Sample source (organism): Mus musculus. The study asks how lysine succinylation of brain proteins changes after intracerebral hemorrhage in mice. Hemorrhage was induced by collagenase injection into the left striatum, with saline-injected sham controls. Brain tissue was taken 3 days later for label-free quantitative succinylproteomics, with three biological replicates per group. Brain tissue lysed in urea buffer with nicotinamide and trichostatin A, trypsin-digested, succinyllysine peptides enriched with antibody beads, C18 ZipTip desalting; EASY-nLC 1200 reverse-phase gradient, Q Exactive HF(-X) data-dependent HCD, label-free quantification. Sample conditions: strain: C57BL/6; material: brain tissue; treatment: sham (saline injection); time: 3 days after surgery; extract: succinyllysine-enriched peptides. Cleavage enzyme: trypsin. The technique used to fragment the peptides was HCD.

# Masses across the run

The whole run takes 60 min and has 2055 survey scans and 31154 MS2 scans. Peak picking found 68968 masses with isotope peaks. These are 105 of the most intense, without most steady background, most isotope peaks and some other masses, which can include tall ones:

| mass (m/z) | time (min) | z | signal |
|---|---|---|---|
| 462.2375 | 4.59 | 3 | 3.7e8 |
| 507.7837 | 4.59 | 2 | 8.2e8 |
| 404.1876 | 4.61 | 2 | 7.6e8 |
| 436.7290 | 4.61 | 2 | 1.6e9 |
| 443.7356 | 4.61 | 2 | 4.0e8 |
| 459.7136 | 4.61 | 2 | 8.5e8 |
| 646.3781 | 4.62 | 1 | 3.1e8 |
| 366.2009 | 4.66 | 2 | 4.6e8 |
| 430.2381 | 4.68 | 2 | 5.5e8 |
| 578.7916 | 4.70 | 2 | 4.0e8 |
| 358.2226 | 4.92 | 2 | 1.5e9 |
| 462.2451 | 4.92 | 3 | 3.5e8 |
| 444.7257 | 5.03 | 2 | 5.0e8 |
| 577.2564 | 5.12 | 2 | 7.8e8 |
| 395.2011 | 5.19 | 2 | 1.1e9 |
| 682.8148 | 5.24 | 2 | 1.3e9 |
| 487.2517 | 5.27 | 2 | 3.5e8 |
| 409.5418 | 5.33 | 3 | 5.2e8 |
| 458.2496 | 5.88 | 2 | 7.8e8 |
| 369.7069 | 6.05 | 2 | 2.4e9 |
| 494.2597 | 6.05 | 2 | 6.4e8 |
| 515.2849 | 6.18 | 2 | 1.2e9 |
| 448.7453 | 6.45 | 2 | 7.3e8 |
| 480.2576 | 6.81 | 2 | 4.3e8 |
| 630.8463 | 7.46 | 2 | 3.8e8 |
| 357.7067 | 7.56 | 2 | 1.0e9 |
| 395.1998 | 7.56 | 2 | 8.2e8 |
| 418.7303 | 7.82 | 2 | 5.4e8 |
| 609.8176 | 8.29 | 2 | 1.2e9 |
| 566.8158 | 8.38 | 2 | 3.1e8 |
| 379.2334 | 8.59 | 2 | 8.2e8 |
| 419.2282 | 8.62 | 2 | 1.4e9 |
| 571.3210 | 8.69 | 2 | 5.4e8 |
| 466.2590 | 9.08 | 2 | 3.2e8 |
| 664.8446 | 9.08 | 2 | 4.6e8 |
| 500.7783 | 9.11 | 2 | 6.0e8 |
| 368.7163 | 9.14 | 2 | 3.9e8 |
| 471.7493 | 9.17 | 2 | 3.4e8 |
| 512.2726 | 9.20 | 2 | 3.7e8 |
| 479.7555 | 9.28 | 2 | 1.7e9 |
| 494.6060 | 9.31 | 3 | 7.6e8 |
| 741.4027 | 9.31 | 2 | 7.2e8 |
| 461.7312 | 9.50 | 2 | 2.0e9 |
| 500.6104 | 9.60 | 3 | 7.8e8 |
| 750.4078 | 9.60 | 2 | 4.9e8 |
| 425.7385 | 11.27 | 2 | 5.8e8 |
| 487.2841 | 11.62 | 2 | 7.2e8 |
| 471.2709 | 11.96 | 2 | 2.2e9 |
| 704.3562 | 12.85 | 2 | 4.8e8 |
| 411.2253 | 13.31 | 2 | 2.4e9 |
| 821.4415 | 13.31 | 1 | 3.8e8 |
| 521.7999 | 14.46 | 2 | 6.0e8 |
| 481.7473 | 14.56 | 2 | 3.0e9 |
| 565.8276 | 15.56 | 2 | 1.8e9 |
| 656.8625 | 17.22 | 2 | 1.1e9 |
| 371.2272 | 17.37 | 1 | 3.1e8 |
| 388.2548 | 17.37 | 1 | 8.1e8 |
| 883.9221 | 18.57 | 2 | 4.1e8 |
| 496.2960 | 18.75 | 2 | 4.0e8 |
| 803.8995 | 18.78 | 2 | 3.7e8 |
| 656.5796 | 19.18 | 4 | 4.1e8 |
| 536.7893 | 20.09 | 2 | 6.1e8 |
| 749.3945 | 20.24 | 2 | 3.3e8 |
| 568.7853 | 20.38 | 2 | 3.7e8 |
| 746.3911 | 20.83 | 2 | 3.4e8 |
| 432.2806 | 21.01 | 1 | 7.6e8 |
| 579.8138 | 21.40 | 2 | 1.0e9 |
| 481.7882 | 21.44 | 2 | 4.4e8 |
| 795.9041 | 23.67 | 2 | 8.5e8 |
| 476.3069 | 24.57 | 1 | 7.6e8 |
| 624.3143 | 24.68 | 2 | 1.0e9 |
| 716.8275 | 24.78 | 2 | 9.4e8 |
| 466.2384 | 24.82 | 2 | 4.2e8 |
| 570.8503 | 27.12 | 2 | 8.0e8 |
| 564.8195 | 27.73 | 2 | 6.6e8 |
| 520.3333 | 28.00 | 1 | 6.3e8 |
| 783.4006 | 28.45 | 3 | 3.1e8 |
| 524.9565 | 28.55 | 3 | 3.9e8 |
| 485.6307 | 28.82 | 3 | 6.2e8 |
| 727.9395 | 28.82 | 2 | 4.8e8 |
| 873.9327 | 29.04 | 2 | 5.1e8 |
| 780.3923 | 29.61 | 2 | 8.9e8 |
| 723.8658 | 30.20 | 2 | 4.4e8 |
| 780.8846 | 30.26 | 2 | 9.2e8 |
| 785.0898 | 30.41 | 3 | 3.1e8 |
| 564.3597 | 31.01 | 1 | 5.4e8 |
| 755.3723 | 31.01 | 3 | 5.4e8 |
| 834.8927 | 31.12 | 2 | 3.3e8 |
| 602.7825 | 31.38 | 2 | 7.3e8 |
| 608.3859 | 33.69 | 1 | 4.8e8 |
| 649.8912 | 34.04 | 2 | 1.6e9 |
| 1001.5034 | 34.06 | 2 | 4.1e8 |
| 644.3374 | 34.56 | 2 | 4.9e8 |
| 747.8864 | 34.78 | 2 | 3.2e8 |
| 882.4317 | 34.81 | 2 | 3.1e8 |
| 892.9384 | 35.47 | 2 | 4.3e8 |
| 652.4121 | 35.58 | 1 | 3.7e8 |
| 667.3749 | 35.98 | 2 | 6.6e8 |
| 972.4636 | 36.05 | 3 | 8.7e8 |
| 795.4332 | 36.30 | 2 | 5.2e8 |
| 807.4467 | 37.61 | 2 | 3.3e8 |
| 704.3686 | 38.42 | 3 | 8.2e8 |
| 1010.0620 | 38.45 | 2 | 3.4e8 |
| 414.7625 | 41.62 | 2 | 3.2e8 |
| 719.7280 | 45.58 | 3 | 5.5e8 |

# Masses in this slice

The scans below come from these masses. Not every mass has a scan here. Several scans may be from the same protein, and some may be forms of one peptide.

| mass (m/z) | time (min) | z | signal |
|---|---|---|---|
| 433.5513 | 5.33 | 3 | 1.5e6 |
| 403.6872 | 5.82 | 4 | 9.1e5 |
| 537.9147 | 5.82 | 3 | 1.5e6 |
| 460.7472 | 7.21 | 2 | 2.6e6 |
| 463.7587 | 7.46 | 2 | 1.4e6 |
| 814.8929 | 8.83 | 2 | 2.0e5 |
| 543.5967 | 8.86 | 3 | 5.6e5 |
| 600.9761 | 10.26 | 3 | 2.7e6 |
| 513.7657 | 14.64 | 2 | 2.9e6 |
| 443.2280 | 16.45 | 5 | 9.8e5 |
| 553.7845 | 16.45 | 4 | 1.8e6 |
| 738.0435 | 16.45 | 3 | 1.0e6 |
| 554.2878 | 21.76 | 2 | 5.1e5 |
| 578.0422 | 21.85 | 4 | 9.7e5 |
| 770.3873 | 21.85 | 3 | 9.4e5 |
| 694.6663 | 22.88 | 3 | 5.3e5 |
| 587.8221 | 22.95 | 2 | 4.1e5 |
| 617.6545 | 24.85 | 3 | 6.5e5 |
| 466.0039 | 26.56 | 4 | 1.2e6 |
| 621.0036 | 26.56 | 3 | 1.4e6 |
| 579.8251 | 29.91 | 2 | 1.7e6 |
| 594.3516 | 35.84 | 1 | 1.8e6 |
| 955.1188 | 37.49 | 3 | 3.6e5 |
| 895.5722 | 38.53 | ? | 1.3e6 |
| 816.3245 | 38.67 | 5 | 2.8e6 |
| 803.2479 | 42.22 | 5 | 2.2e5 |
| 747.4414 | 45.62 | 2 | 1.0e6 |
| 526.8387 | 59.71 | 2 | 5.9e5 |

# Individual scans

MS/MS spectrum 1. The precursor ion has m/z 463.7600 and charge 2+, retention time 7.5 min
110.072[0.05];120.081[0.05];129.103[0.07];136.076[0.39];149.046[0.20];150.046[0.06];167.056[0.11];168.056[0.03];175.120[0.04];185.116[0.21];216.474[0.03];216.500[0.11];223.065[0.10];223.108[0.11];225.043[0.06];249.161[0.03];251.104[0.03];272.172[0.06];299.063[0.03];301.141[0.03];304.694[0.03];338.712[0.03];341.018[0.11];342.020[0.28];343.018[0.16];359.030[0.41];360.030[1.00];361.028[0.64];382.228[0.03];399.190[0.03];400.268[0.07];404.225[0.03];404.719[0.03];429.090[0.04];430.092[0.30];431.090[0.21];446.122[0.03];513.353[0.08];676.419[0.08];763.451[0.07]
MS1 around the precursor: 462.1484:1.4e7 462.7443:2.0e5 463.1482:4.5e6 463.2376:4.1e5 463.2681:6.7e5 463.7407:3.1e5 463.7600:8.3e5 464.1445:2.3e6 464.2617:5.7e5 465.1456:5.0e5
Leading candidate: YSYLKPR (prob. 0.99)
From: ATP synthase F(0) complex subunit e, mitochondrial (Atp5me, Q06185)
Ion assignments:
136.076  Imm-Y
223.108  a2
676.419  y5
513.353  y4
400.268  y3
763.451  y6
272.172  y2
175.120  y1
382.228  y6++
251.104  b2
338.712  y5++

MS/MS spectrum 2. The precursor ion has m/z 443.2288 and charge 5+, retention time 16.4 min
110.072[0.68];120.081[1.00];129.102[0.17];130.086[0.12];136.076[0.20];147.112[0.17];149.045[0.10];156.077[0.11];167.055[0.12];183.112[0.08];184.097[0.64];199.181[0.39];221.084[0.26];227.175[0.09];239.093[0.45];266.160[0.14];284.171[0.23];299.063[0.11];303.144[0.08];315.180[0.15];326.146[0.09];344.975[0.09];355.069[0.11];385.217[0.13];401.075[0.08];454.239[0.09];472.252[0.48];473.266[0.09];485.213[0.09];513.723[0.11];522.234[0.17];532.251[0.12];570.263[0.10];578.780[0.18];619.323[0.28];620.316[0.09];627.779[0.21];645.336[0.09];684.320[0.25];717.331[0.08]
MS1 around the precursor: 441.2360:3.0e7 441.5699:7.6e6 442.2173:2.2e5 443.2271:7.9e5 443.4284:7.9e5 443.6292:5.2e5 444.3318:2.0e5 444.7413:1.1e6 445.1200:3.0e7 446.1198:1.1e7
Leading candidate: ILYRPDGQHDGK[+100.0160]LFSTHK (prob. 0.90)
From: Contactin-1 (Cntn1, P12960)
Ion assignments:
120.081  Imm-F
110.072  Imm-H
472.252  y4
199.181  a2
619.323  y5
284.171  y2
136.076  Imm-Y
147.112  y1
129.102  y1-H2O
266.160  y2-H2O
385.217  y3
130.086  y1-NH3
532.251  int. YRPD
227.175  b2
326.146  int. STH
454.239  y4-H2O

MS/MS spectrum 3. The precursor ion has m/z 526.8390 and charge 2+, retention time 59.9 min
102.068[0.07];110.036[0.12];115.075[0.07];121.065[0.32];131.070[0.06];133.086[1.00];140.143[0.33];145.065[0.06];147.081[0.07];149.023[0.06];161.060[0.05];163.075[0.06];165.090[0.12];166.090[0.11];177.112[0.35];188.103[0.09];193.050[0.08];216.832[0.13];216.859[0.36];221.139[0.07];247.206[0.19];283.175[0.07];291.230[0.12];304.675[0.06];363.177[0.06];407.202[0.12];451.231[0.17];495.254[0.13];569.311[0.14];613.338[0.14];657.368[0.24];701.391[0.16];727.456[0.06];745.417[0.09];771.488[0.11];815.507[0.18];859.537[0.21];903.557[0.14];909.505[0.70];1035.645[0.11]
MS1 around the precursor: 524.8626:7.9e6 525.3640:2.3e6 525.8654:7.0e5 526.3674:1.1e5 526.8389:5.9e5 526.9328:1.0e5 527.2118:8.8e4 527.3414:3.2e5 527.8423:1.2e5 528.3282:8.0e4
Leading candidate: unknown

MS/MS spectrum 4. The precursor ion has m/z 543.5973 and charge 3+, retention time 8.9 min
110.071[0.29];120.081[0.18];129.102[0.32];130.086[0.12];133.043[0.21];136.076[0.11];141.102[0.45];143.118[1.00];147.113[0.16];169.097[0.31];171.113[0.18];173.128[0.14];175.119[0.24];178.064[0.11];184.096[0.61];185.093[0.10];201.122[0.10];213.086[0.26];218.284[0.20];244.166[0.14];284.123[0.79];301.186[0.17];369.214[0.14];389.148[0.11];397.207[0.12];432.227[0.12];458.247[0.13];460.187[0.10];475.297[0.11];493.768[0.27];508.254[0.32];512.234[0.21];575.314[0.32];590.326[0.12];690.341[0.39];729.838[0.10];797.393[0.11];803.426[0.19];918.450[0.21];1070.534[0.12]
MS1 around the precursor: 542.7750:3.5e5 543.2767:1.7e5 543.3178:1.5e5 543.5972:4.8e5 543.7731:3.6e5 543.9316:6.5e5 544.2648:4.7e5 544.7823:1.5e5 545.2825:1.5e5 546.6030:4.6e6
Leading candidate: AVC[+57.0215]K[+100.0160]ATTHEVMGPK (prob. 0.99)
From: Clathrin coat assembly protein AP180 (Snap91, Q61548)
Ion assignments:
143.118  a2
129.102  y1-H2O
110.071  Imm-H
133.043  Imm-C(cam)
171.113  b2
301.186  y3
147.113  y1
244.166  y2
432.227  y4
1070.534  y10
130.086  y1-NH3
797.393  y7
460.187  int. C[+57.0215]K[+100.0160]A
729.838  y12++

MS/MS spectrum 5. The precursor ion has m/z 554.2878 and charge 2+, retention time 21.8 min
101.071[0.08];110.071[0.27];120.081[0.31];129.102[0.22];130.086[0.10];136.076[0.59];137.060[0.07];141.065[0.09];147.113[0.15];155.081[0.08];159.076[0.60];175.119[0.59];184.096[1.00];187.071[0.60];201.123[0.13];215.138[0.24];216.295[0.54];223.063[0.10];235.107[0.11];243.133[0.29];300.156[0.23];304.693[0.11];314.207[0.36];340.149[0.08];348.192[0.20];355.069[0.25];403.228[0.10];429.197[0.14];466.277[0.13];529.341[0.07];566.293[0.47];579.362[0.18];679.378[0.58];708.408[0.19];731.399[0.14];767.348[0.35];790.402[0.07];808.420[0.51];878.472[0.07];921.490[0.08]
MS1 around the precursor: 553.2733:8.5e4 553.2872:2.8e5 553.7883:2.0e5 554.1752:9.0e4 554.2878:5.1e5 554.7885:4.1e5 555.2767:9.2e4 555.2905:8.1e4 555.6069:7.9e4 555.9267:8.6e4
Leading candidate: DALEIYK[+100.0160]R (prob. 0.99)
From: Clathrin coat assembly protein AP180 (Snap91, Q61548)
Ion assignments:
159.076  a2
187.071  b2
175.119  y1
136.076  Imm-Y
679.378  y4
808.420  y5
566.293  y3
243.133  int. LE
215.138  int. LE-CO
300.156  b3
429.197  b4
403.228  y2
790.402  y5-H2O

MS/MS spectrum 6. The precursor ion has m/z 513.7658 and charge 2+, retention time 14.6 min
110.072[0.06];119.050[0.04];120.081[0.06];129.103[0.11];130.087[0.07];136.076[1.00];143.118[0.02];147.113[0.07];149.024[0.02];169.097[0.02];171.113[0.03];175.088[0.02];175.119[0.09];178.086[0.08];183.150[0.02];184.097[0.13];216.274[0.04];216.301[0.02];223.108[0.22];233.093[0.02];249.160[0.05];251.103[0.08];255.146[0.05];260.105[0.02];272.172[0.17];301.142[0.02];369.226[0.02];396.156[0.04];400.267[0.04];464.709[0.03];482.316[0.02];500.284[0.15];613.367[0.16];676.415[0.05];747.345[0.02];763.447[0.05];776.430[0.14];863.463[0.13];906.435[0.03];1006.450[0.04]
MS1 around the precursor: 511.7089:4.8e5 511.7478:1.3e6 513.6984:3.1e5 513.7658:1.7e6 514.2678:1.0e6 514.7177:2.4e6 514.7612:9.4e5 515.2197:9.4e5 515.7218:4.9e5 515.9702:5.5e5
Against scan 1, this peptide measures about 100.01 Da heavier. Shared peaks include scan 1's b2, y1 and y2. Shifted by that mass: that scan's y3 to 500.284, y4 to 613.367, y5 to 776.430, y6 to 863.463.
Leading candidate: YSYLK[+100.0160]PR (prob. 0.99)
From: ATP synthase F(0) complex subunit e, mitochondrial (Atp5me, Q06185)
Ion assignments:
136.076  Imm-Y
223.108  a2
272.172  y2
613.367  y4
500.284  y3
776.430  y5
863.463  y6
175.119  y1
251.103  b2
255.146  y2-NH3
396.156  b3-H2O
233.093  b2-H2O

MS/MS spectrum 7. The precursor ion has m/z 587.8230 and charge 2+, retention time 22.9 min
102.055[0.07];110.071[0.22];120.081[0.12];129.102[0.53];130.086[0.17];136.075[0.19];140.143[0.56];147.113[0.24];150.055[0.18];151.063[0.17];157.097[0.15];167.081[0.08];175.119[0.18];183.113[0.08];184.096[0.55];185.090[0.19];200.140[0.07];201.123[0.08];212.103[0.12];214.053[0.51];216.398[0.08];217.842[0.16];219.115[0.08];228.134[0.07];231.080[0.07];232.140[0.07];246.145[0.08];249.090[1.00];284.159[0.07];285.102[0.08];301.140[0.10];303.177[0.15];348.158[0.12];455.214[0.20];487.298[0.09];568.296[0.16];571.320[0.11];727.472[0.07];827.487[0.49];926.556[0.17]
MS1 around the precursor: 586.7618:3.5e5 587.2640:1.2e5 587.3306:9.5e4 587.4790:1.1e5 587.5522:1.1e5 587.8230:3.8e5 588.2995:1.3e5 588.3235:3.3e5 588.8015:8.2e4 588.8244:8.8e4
Leading candidate: TM[+15.9949]VPEK[+100.0160]LLK (prob. 0.90)
From: Clathrin coat assembly protein AP180 (Snap91, Q61548)
Ion assignments:
249.090  b2
129.102  y1-H2O
827.487  y6
147.113  y1
455.214  int. PEK[+100.0160]
185.090  b2-CH4SO
130.086  y1-NH3
926.556  y7
568.296  int. PEK[+100.0160]L
348.158  b3
284.159  b3-CH4SO
231.080  b2-H2O
102.055  Imm-E

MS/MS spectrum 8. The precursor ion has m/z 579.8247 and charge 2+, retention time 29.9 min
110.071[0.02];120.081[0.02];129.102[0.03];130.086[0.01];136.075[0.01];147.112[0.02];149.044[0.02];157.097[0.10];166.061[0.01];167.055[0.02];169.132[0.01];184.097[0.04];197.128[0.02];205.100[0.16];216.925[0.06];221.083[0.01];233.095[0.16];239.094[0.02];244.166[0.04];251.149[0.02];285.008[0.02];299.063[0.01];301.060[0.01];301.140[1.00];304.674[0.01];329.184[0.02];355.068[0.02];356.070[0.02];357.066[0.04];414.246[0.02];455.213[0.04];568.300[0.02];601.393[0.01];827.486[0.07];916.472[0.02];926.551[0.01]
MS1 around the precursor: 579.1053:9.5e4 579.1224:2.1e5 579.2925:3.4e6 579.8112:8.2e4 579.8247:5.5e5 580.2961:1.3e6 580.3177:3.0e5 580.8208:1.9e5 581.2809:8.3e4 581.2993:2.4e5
Compared with scan 7, the neutral mass is about 16.00 Da lighter. The peaks in common include scan 7's y1, y6 and y7. Moved by the same mass: that scan's b2 to 233.095.
Leading candidate: TMVPEK[+100.0160]LLK (prob. 0.99)
From: Clathrin coat assembly protein AP180 (Snap91, Q61548)
Ion assignments:
233.095  b2
205.100  a2
827.486  y6
455.213  int. PEK[+100.0160]
129.102  y1-H2O
568.300  int. PEK[+100.0160]L
147.112  y1
414.246  y6++
130.086  y1-NH3
926.551  y7
601.393  y4

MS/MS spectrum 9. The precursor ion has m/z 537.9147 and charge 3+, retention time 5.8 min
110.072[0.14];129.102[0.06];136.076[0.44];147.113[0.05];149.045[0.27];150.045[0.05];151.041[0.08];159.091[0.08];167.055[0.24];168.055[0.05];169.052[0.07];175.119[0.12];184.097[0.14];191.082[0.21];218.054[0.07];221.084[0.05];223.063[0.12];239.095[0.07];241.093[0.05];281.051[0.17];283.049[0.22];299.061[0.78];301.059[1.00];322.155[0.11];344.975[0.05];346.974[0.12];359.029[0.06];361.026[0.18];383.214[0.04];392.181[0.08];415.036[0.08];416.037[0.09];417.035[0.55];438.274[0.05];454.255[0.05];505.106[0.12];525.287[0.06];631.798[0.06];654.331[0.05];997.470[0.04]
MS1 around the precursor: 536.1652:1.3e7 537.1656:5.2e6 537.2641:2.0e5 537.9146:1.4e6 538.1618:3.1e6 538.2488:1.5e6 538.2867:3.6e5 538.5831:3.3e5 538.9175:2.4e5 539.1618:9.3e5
Leading candidate: YWAGHDK[+100.0160]EAAAHR (prob. 0.99)
From: Contactin-1 (Cntn1, P12960)
Ion assignments:
136.076  Imm-Y
110.072  Imm-H
175.119  y1
322.155  a2
159.091  Imm-W
631.798  y11++
525.287  y5
454.255  y4
654.331  y6
383.214  y3
997.470  y8

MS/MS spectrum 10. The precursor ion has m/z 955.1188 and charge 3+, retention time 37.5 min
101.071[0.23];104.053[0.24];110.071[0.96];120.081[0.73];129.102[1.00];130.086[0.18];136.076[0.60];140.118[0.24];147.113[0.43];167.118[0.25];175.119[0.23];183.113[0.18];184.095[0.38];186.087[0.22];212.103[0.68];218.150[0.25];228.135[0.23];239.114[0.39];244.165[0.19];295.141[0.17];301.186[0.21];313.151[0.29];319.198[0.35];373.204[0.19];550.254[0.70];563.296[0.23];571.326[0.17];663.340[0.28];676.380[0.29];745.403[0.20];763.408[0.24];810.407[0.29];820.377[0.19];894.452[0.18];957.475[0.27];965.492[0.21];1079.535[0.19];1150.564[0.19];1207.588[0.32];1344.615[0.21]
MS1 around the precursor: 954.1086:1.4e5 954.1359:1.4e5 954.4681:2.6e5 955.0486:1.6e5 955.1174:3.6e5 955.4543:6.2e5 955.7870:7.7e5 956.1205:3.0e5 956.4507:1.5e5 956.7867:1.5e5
Leading candidate: not identified

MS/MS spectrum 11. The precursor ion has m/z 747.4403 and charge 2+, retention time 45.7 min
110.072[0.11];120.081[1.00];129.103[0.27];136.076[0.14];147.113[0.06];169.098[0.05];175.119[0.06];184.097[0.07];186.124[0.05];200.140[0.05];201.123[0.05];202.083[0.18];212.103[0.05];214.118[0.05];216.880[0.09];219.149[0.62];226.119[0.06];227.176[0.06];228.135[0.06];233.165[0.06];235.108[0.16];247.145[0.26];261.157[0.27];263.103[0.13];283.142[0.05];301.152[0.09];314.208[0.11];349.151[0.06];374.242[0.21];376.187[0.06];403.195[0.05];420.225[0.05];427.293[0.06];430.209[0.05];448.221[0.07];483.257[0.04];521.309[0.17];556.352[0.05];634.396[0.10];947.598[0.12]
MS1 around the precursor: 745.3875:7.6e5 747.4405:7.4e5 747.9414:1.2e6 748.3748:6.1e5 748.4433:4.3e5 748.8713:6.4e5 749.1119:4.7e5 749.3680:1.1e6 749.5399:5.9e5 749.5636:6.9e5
Leading candidate: VFSNVSIILFLNK (prob. 0.99)
From: Guanine nucleotide-binding protein subunit alpha-13 (Gna13, P27601)
Ion assignments:
120.081  Imm-F
219.149  a2
261.157  y2
129.103  y1-H2O
247.145  b2
374.242  y3
202.083  int. SN
521.309  y4
235.108  int. FS
947.598  y8
314.208  int. SII
634.396  y5
301.152  int. SNV
448.221  b4
427.293  int. SIIL
147.113  y1
228.135  int. LN
227.176  int. II
349.151  int. FSN
201.123  int. SI
186.124  int. NV-CO
200.140  int. LN-CO
420.225  a4
214.118  int. NV
283.142  int. SNV-H2O
430.209  b4-H2O

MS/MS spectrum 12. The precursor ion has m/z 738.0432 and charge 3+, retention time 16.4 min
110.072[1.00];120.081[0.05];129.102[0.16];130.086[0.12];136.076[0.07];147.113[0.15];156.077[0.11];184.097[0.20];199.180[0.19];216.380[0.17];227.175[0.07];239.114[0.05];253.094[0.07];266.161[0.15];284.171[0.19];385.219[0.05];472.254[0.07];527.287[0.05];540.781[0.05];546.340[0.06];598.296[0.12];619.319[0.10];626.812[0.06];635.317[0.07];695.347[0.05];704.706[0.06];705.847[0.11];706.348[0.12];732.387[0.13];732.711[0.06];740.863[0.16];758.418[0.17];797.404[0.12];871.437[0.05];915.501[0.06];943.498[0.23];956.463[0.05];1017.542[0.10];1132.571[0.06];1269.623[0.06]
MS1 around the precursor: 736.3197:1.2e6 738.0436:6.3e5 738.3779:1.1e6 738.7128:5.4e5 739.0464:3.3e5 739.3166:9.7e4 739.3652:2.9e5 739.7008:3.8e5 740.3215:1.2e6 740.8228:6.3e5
The same neutral mass as scan 2, at another charge and at about the same time. The peaks in common include scan 2's b2, y1, y2, y3, y4 and y5.
Leading candidate: ILYRPDGQHDGK[+100.0160]LFSTHK (prob. 0.99)
From: Contactin-1 (Cntn1, P12960)
Ion assignments:
110.072  Imm-H
943.498  b8
199.180  a2
284.171  y2
758.418  b6
740.863  b12++
129.102  y1-H2O
147.113  y1
266.161  y2-H2O
598.296  b10++
797.404  b13++
130.086  y1-NH3
619.319  y5
1017.542  y8
136.076  Imm-Y
472.254  y4
635.317  y10++
227.175  b2
253.094  int. HD
626.812  b11++
546.340  b4
1269.623  y10
915.501  a8
1132.571  y9
956.463  b16-NH3++
385.219  y3
540.781  b9++
120.081  Imm-F
239.114  int. TH

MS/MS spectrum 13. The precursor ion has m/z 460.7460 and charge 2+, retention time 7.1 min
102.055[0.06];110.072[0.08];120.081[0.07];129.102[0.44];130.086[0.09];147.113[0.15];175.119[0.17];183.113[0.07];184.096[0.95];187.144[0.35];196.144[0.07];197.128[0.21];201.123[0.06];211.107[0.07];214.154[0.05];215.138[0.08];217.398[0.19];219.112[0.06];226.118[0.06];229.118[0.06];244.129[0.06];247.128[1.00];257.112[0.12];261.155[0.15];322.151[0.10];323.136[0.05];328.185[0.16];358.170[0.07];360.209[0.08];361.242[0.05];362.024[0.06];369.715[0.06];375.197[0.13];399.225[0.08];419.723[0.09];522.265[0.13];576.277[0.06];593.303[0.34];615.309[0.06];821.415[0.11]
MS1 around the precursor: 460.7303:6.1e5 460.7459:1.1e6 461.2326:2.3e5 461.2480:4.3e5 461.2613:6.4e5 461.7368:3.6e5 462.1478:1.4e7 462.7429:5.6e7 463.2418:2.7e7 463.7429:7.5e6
Leading candidate: VK[+100.0160]AFNNK (prob. 0.99)
From: Contactin-1 (Cntn1, P12960)
Ion assignments:
129.102  y1-H2O
593.303  y5
328.185  b2
261.155  y2
147.113  y1
375.197  y3
522.265  y4
821.415  y6
130.086  y1-NH3
399.225  b3
358.170  y3-NH3
120.081  Imm-F
244.129  y2-NH3
576.277  y5-NH3

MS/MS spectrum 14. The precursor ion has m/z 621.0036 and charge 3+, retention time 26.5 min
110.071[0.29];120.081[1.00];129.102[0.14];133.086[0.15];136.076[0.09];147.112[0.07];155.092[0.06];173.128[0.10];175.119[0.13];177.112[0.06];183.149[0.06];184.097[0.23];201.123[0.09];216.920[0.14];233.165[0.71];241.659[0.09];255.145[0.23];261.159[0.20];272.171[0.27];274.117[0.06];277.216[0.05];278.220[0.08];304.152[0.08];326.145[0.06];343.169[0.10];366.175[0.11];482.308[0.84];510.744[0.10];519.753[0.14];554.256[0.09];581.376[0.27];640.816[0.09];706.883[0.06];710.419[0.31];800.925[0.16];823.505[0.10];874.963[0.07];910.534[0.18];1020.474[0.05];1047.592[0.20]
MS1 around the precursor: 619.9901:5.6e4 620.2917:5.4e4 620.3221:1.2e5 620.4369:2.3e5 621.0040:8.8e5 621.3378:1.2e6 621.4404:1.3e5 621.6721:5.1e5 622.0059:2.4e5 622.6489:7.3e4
Leading candidate: LFSTHK[+100.0160]HSIEVPIPR (prob. 0.99)
From: Contactin-1 (Cntn1, P12960)
Ion assignments:
120.081  Imm-F
482.308  y4
233.165  a2
710.419  y6
110.071  Imm-H
272.171  y2
581.376  y5
255.145  y2-NH3
1047.592  y9
261.159  b2
910.534  y8
800.925  y13++
519.753  b8++
175.119  y1
366.175  int. HK[+100.0160]
173.128  int. SI-CO
510.744  b8-H2O++
823.505  y7
241.659  y4++
554.256  int. STHK[+100.0160]
201.123  int. SI
640.816  b10++
326.145  int. STH
706.883  y11++

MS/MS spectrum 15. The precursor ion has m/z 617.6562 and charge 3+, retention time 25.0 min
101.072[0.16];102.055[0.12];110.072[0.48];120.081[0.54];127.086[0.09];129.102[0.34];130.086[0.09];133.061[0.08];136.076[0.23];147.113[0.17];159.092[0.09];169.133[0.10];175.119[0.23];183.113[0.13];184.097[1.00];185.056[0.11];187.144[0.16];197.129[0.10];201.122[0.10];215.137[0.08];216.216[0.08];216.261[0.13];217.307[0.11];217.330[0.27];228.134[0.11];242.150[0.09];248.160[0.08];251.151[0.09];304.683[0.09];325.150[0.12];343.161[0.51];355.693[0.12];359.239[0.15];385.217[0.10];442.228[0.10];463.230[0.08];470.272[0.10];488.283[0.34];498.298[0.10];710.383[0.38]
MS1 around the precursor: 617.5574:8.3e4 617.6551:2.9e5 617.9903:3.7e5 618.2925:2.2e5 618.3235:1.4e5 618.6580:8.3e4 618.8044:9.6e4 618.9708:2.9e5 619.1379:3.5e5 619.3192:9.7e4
Leading candidate: GGK[+100.0160]VLQEDTLPDLHTK (prob. 0.90)
From: Basigin (Bsg, P18572)
Ion assignments:
343.161  b3
110.072  Imm-H
710.383  y6
129.102  y1-H2O
147.113  y1
101.072  Imm-Q
102.055  Imm-E
355.693  y6++
325.150  b3-H2O
498.298  y4
385.217  y3
442.228  b4
130.086  y1-NH3
463.230  int. PDLH
248.160  y2

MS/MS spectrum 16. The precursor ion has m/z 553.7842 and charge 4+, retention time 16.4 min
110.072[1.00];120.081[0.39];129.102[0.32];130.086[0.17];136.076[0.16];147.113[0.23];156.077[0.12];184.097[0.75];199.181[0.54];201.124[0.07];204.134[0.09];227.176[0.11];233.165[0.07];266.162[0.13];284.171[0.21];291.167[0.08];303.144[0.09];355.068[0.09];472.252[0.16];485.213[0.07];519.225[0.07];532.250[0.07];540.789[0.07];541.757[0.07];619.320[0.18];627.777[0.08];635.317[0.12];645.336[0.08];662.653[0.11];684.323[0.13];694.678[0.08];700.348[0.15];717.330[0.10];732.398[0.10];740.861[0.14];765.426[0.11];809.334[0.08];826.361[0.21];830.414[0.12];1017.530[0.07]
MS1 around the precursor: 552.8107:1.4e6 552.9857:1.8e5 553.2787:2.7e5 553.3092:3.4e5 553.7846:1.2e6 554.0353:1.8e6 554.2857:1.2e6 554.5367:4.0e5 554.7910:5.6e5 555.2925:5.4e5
The same neutral mass as scan 12, at another charge and at about the same time. The peaks in common include that scan's b9++, b12++, y1, y2, y4, y5, y8 and y10++.
Leading candidate: ILYRPDGQHDGK[+100.0160]LFSTHK (prob. 0.99)
From: Contactin-1 (Cntn1, P12960)
Ion assignments:
110.072  Imm-H
199.181  a2
120.081  Imm-F
129.102  y1-H2O
147.113  y1
284.171  y2
619.320  y5
130.086  y1-NH3
472.252  y4
136.076  Imm-Y
700.348  y17+++
740.861  b12++
266.162  y2-H2O
635.317  y10++
662.653  y16+++
227.176  b2
732.398  y6
532.250  int. YRPD
1017.530  y8
540.789  b9++

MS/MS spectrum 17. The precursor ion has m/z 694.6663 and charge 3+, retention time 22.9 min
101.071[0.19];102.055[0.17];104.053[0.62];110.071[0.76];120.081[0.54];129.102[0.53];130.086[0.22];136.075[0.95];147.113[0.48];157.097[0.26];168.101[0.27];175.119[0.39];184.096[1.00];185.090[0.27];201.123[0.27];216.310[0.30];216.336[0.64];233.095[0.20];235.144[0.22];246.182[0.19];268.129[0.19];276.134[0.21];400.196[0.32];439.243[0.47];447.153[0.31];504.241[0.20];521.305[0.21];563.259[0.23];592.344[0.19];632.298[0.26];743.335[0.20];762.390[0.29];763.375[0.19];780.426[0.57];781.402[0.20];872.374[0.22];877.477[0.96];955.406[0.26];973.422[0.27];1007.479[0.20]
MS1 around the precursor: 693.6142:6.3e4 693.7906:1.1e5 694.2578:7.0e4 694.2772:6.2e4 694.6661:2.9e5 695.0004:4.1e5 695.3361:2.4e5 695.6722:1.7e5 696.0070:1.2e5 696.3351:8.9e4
Leading candidate: YVHK[+100.0160]DETMTPSTAFQVK (prob. 0.99)
From: Contactin-1 (Cntn1, P12960)
Ion assignments:
877.477  y8
136.075  Imm-Y
110.071  Imm-H
104.053  Imm-M
780.426  y7
120.081  Imm-F
129.102  y1-H2O
147.113  y1
439.243  y8++
400.196  b3
185.090  int. PS
973.422  b7
955.406  b7-H2O
632.298  int. PSTAFQ
157.097  int. PS-CO
130.086  y1-NH3
235.144  a2
872.374  b6
521.305  y4
276.134  int. FQ
504.241  int. PSTAF
233.095  int. TM
743.335  b5
101.071  Imm-Q
592.344  y5
246.182  y2
102.055  Imm-E

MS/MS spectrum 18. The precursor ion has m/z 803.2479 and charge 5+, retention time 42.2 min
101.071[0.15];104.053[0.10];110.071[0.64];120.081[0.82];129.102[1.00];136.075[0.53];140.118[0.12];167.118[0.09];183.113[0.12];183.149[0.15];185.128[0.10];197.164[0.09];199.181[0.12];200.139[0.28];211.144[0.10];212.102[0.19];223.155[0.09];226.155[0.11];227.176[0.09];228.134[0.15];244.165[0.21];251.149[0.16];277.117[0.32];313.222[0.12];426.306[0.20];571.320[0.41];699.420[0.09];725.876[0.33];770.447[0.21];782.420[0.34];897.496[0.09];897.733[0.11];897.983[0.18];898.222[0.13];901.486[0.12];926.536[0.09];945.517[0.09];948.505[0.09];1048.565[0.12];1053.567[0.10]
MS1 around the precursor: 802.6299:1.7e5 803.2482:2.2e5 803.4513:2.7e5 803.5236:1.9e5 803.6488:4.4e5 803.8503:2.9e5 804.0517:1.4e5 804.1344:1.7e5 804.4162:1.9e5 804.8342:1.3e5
Leading candidate: KAILPAVHFNRPFLFVIYHTSAQSILFMAKVNNPK (prob. 0.90)
From: Serine protease inhibitor A3K (Serpina3k, P07759)
Ion assignments:
129.102  y1-H2O
120.081  Imm-F
110.071  Imm-H
136.075  Imm-Y
571.320  y5
200.139  b2
770.447  y7
244.165  y2
426.306  b4
212.102  int. NP
101.071  Imm-Q
183.149  int. LP-CO
901.486  y8
183.113  b2-NH3
1048.565  y9
199.181  int. IL-CO
313.222  b3
226.155  y2-H2O
185.128  int. AI
211.144  int. LP
104.053  Imm-M
699.420  y6
227.176  int. IL

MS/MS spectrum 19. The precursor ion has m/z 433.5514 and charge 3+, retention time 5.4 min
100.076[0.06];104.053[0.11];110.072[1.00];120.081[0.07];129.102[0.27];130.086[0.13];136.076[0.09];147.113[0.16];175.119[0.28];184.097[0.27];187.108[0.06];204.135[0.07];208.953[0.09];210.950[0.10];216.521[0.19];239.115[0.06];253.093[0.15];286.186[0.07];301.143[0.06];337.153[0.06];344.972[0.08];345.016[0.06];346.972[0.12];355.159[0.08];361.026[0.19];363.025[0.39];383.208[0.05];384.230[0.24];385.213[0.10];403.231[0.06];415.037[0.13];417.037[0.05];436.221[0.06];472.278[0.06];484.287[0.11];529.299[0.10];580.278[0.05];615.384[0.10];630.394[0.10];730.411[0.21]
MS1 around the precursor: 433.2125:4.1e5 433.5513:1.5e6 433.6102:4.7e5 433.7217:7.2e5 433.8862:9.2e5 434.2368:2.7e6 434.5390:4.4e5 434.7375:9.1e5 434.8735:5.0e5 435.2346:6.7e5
Leading candidate: ATTHEVMGPK[+100.0160]K (prob. 0.90)
From: Clathrin coat assembly protein AP180 (Snap91, Q61548)
Ion assignments:
110.072  Imm-H
129.102  y1-H2O
147.113  y1
130.086  y1-NH3
104.053  Imm-M
529.299  y4
436.221  y7-NH3++
472.278  y3

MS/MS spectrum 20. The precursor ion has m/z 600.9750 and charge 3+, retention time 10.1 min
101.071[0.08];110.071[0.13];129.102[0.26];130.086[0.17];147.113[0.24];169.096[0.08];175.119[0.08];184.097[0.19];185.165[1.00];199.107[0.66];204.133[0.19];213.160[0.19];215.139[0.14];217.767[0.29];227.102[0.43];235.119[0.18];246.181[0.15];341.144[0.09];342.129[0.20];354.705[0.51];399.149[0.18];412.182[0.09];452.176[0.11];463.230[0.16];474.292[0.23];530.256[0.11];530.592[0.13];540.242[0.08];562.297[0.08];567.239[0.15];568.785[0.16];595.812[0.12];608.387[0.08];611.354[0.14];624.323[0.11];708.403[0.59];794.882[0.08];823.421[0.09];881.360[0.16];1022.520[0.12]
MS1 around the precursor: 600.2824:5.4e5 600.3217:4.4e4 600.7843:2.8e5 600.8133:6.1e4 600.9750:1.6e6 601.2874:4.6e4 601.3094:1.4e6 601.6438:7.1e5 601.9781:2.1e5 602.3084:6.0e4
Leading candidate: unassigned

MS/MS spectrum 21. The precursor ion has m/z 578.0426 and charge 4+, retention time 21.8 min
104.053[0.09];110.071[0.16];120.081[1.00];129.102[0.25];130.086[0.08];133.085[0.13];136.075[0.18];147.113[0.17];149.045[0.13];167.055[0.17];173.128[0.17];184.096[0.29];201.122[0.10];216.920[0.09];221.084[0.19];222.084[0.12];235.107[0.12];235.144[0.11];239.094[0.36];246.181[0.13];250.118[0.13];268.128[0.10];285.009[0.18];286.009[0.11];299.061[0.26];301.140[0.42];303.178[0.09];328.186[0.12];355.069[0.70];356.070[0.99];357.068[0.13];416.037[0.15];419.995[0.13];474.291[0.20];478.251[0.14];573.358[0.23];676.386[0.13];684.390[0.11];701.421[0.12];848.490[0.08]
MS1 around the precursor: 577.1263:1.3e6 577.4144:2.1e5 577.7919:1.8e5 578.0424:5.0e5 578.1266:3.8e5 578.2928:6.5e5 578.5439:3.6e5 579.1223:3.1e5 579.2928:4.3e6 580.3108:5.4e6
Leading candidate: YVHKDETMTPSTAFQVK[+100.0160]VK (prob. 0.90)
From: Contactin-1 (Cntn1, P12960)
Ion assignments:
120.081  Imm-F
129.102  y1-H2O
573.358  y4
474.291  y3
136.075  Imm-Y
147.113  y1
110.071  Imm-H
246.181  y2
701.421  y5
684.390  y5-NH3
235.144  a2
104.053  Imm-M
130.086  y1-NH3
848.490  y6

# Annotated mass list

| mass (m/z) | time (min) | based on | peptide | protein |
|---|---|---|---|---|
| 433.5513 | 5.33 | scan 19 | ATTHEVMGPK[+100.0160]K | Snap91 |
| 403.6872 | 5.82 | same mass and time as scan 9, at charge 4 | YWAGHDK[+100.0160]EAAAHR | Cntn1 |
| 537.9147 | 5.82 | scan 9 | YWAGHDK[+100.0160]EAAAHR | Cntn1 |
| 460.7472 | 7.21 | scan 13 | VK[+100.0160]AFNNK | Cntn1 |
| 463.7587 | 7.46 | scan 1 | YSYLKPR | Atp5me |
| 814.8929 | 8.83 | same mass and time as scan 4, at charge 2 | AVC[+57.0215]K[+100.0160]ATTHEVMGPK | Snap91 |
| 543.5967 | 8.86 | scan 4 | AVC[+57.0215]K[+100.0160]ATTHEVMGPK | Snap91 |
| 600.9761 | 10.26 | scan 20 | not assigned | - |
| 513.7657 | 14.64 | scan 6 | YSYLK[+100.0160]PR | Atp5me |
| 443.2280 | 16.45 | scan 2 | ILYRPDGQHDGK[+100.0160]LFSTHK | Cntn1 |
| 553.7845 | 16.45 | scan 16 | ILYRPDGQHDGK[+100.0160]LFSTHK | Cntn1 |
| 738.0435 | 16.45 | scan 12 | ILYRPDGQHDGK[+100.0160]LFSTHK | Cntn1 |
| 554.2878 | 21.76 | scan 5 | DALEIYK[+100.0160]R | Snap91 |
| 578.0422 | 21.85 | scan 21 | YVHKDETMTPSTAFQVK[+100.0160]VK | Cntn1 |
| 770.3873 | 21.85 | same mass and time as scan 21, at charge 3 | YVHKDETMTPSTAFQVK[+100.0160]VK | Cntn1 |
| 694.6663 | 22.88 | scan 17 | YVHK[+100.0160]DETMTPSTAFQVK | Cntn1 |
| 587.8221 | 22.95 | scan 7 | TM[+15.9949]VPEK[+100.0160]LLK | Snap91 |
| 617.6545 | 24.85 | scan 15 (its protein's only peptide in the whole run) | GGK[+100.0160]VLQEDTLPDLHTK | Bsg (rests on one peptide) |
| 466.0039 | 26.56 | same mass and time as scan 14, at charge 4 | LFSTHK[+100.0160]HSIEVPIPR | Cntn1 |
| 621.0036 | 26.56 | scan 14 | LFSTHK[+100.0160]HSIEVPIPR | Cntn1 |
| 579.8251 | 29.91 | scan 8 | TMVPEK[+100.0160]LLK | Snap91 |
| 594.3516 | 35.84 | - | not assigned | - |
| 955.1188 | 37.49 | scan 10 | not assigned | - |
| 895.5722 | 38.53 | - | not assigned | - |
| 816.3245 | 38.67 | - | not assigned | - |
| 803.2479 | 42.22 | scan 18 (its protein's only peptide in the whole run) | KAILPAVHFNRPFLFVIYHTSAQSILFMAKVNNPK | Serpina3k (rests on one peptide) |
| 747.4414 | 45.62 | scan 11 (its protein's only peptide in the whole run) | VFSNVSIILFLNK | Gna13 (rests on one peptide) |
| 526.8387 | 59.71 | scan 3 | not assigned | - |

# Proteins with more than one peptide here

- Scans 2, 9, 12, 13, 14, 16, 17 and 21: 6 peptides of Contactin-1 (Cntn1, P12960). These scans cover residues 769-792, 846-858 and 944-970 of its 1020 residues.
- Scans 4, 5, 7, 8 and 19: 4 peptides of Clathrin coat assembly protein AP180 (Snap91, Q61548). These scans cover residues 25-39, 158-166 and 232-239 of its 901 residues.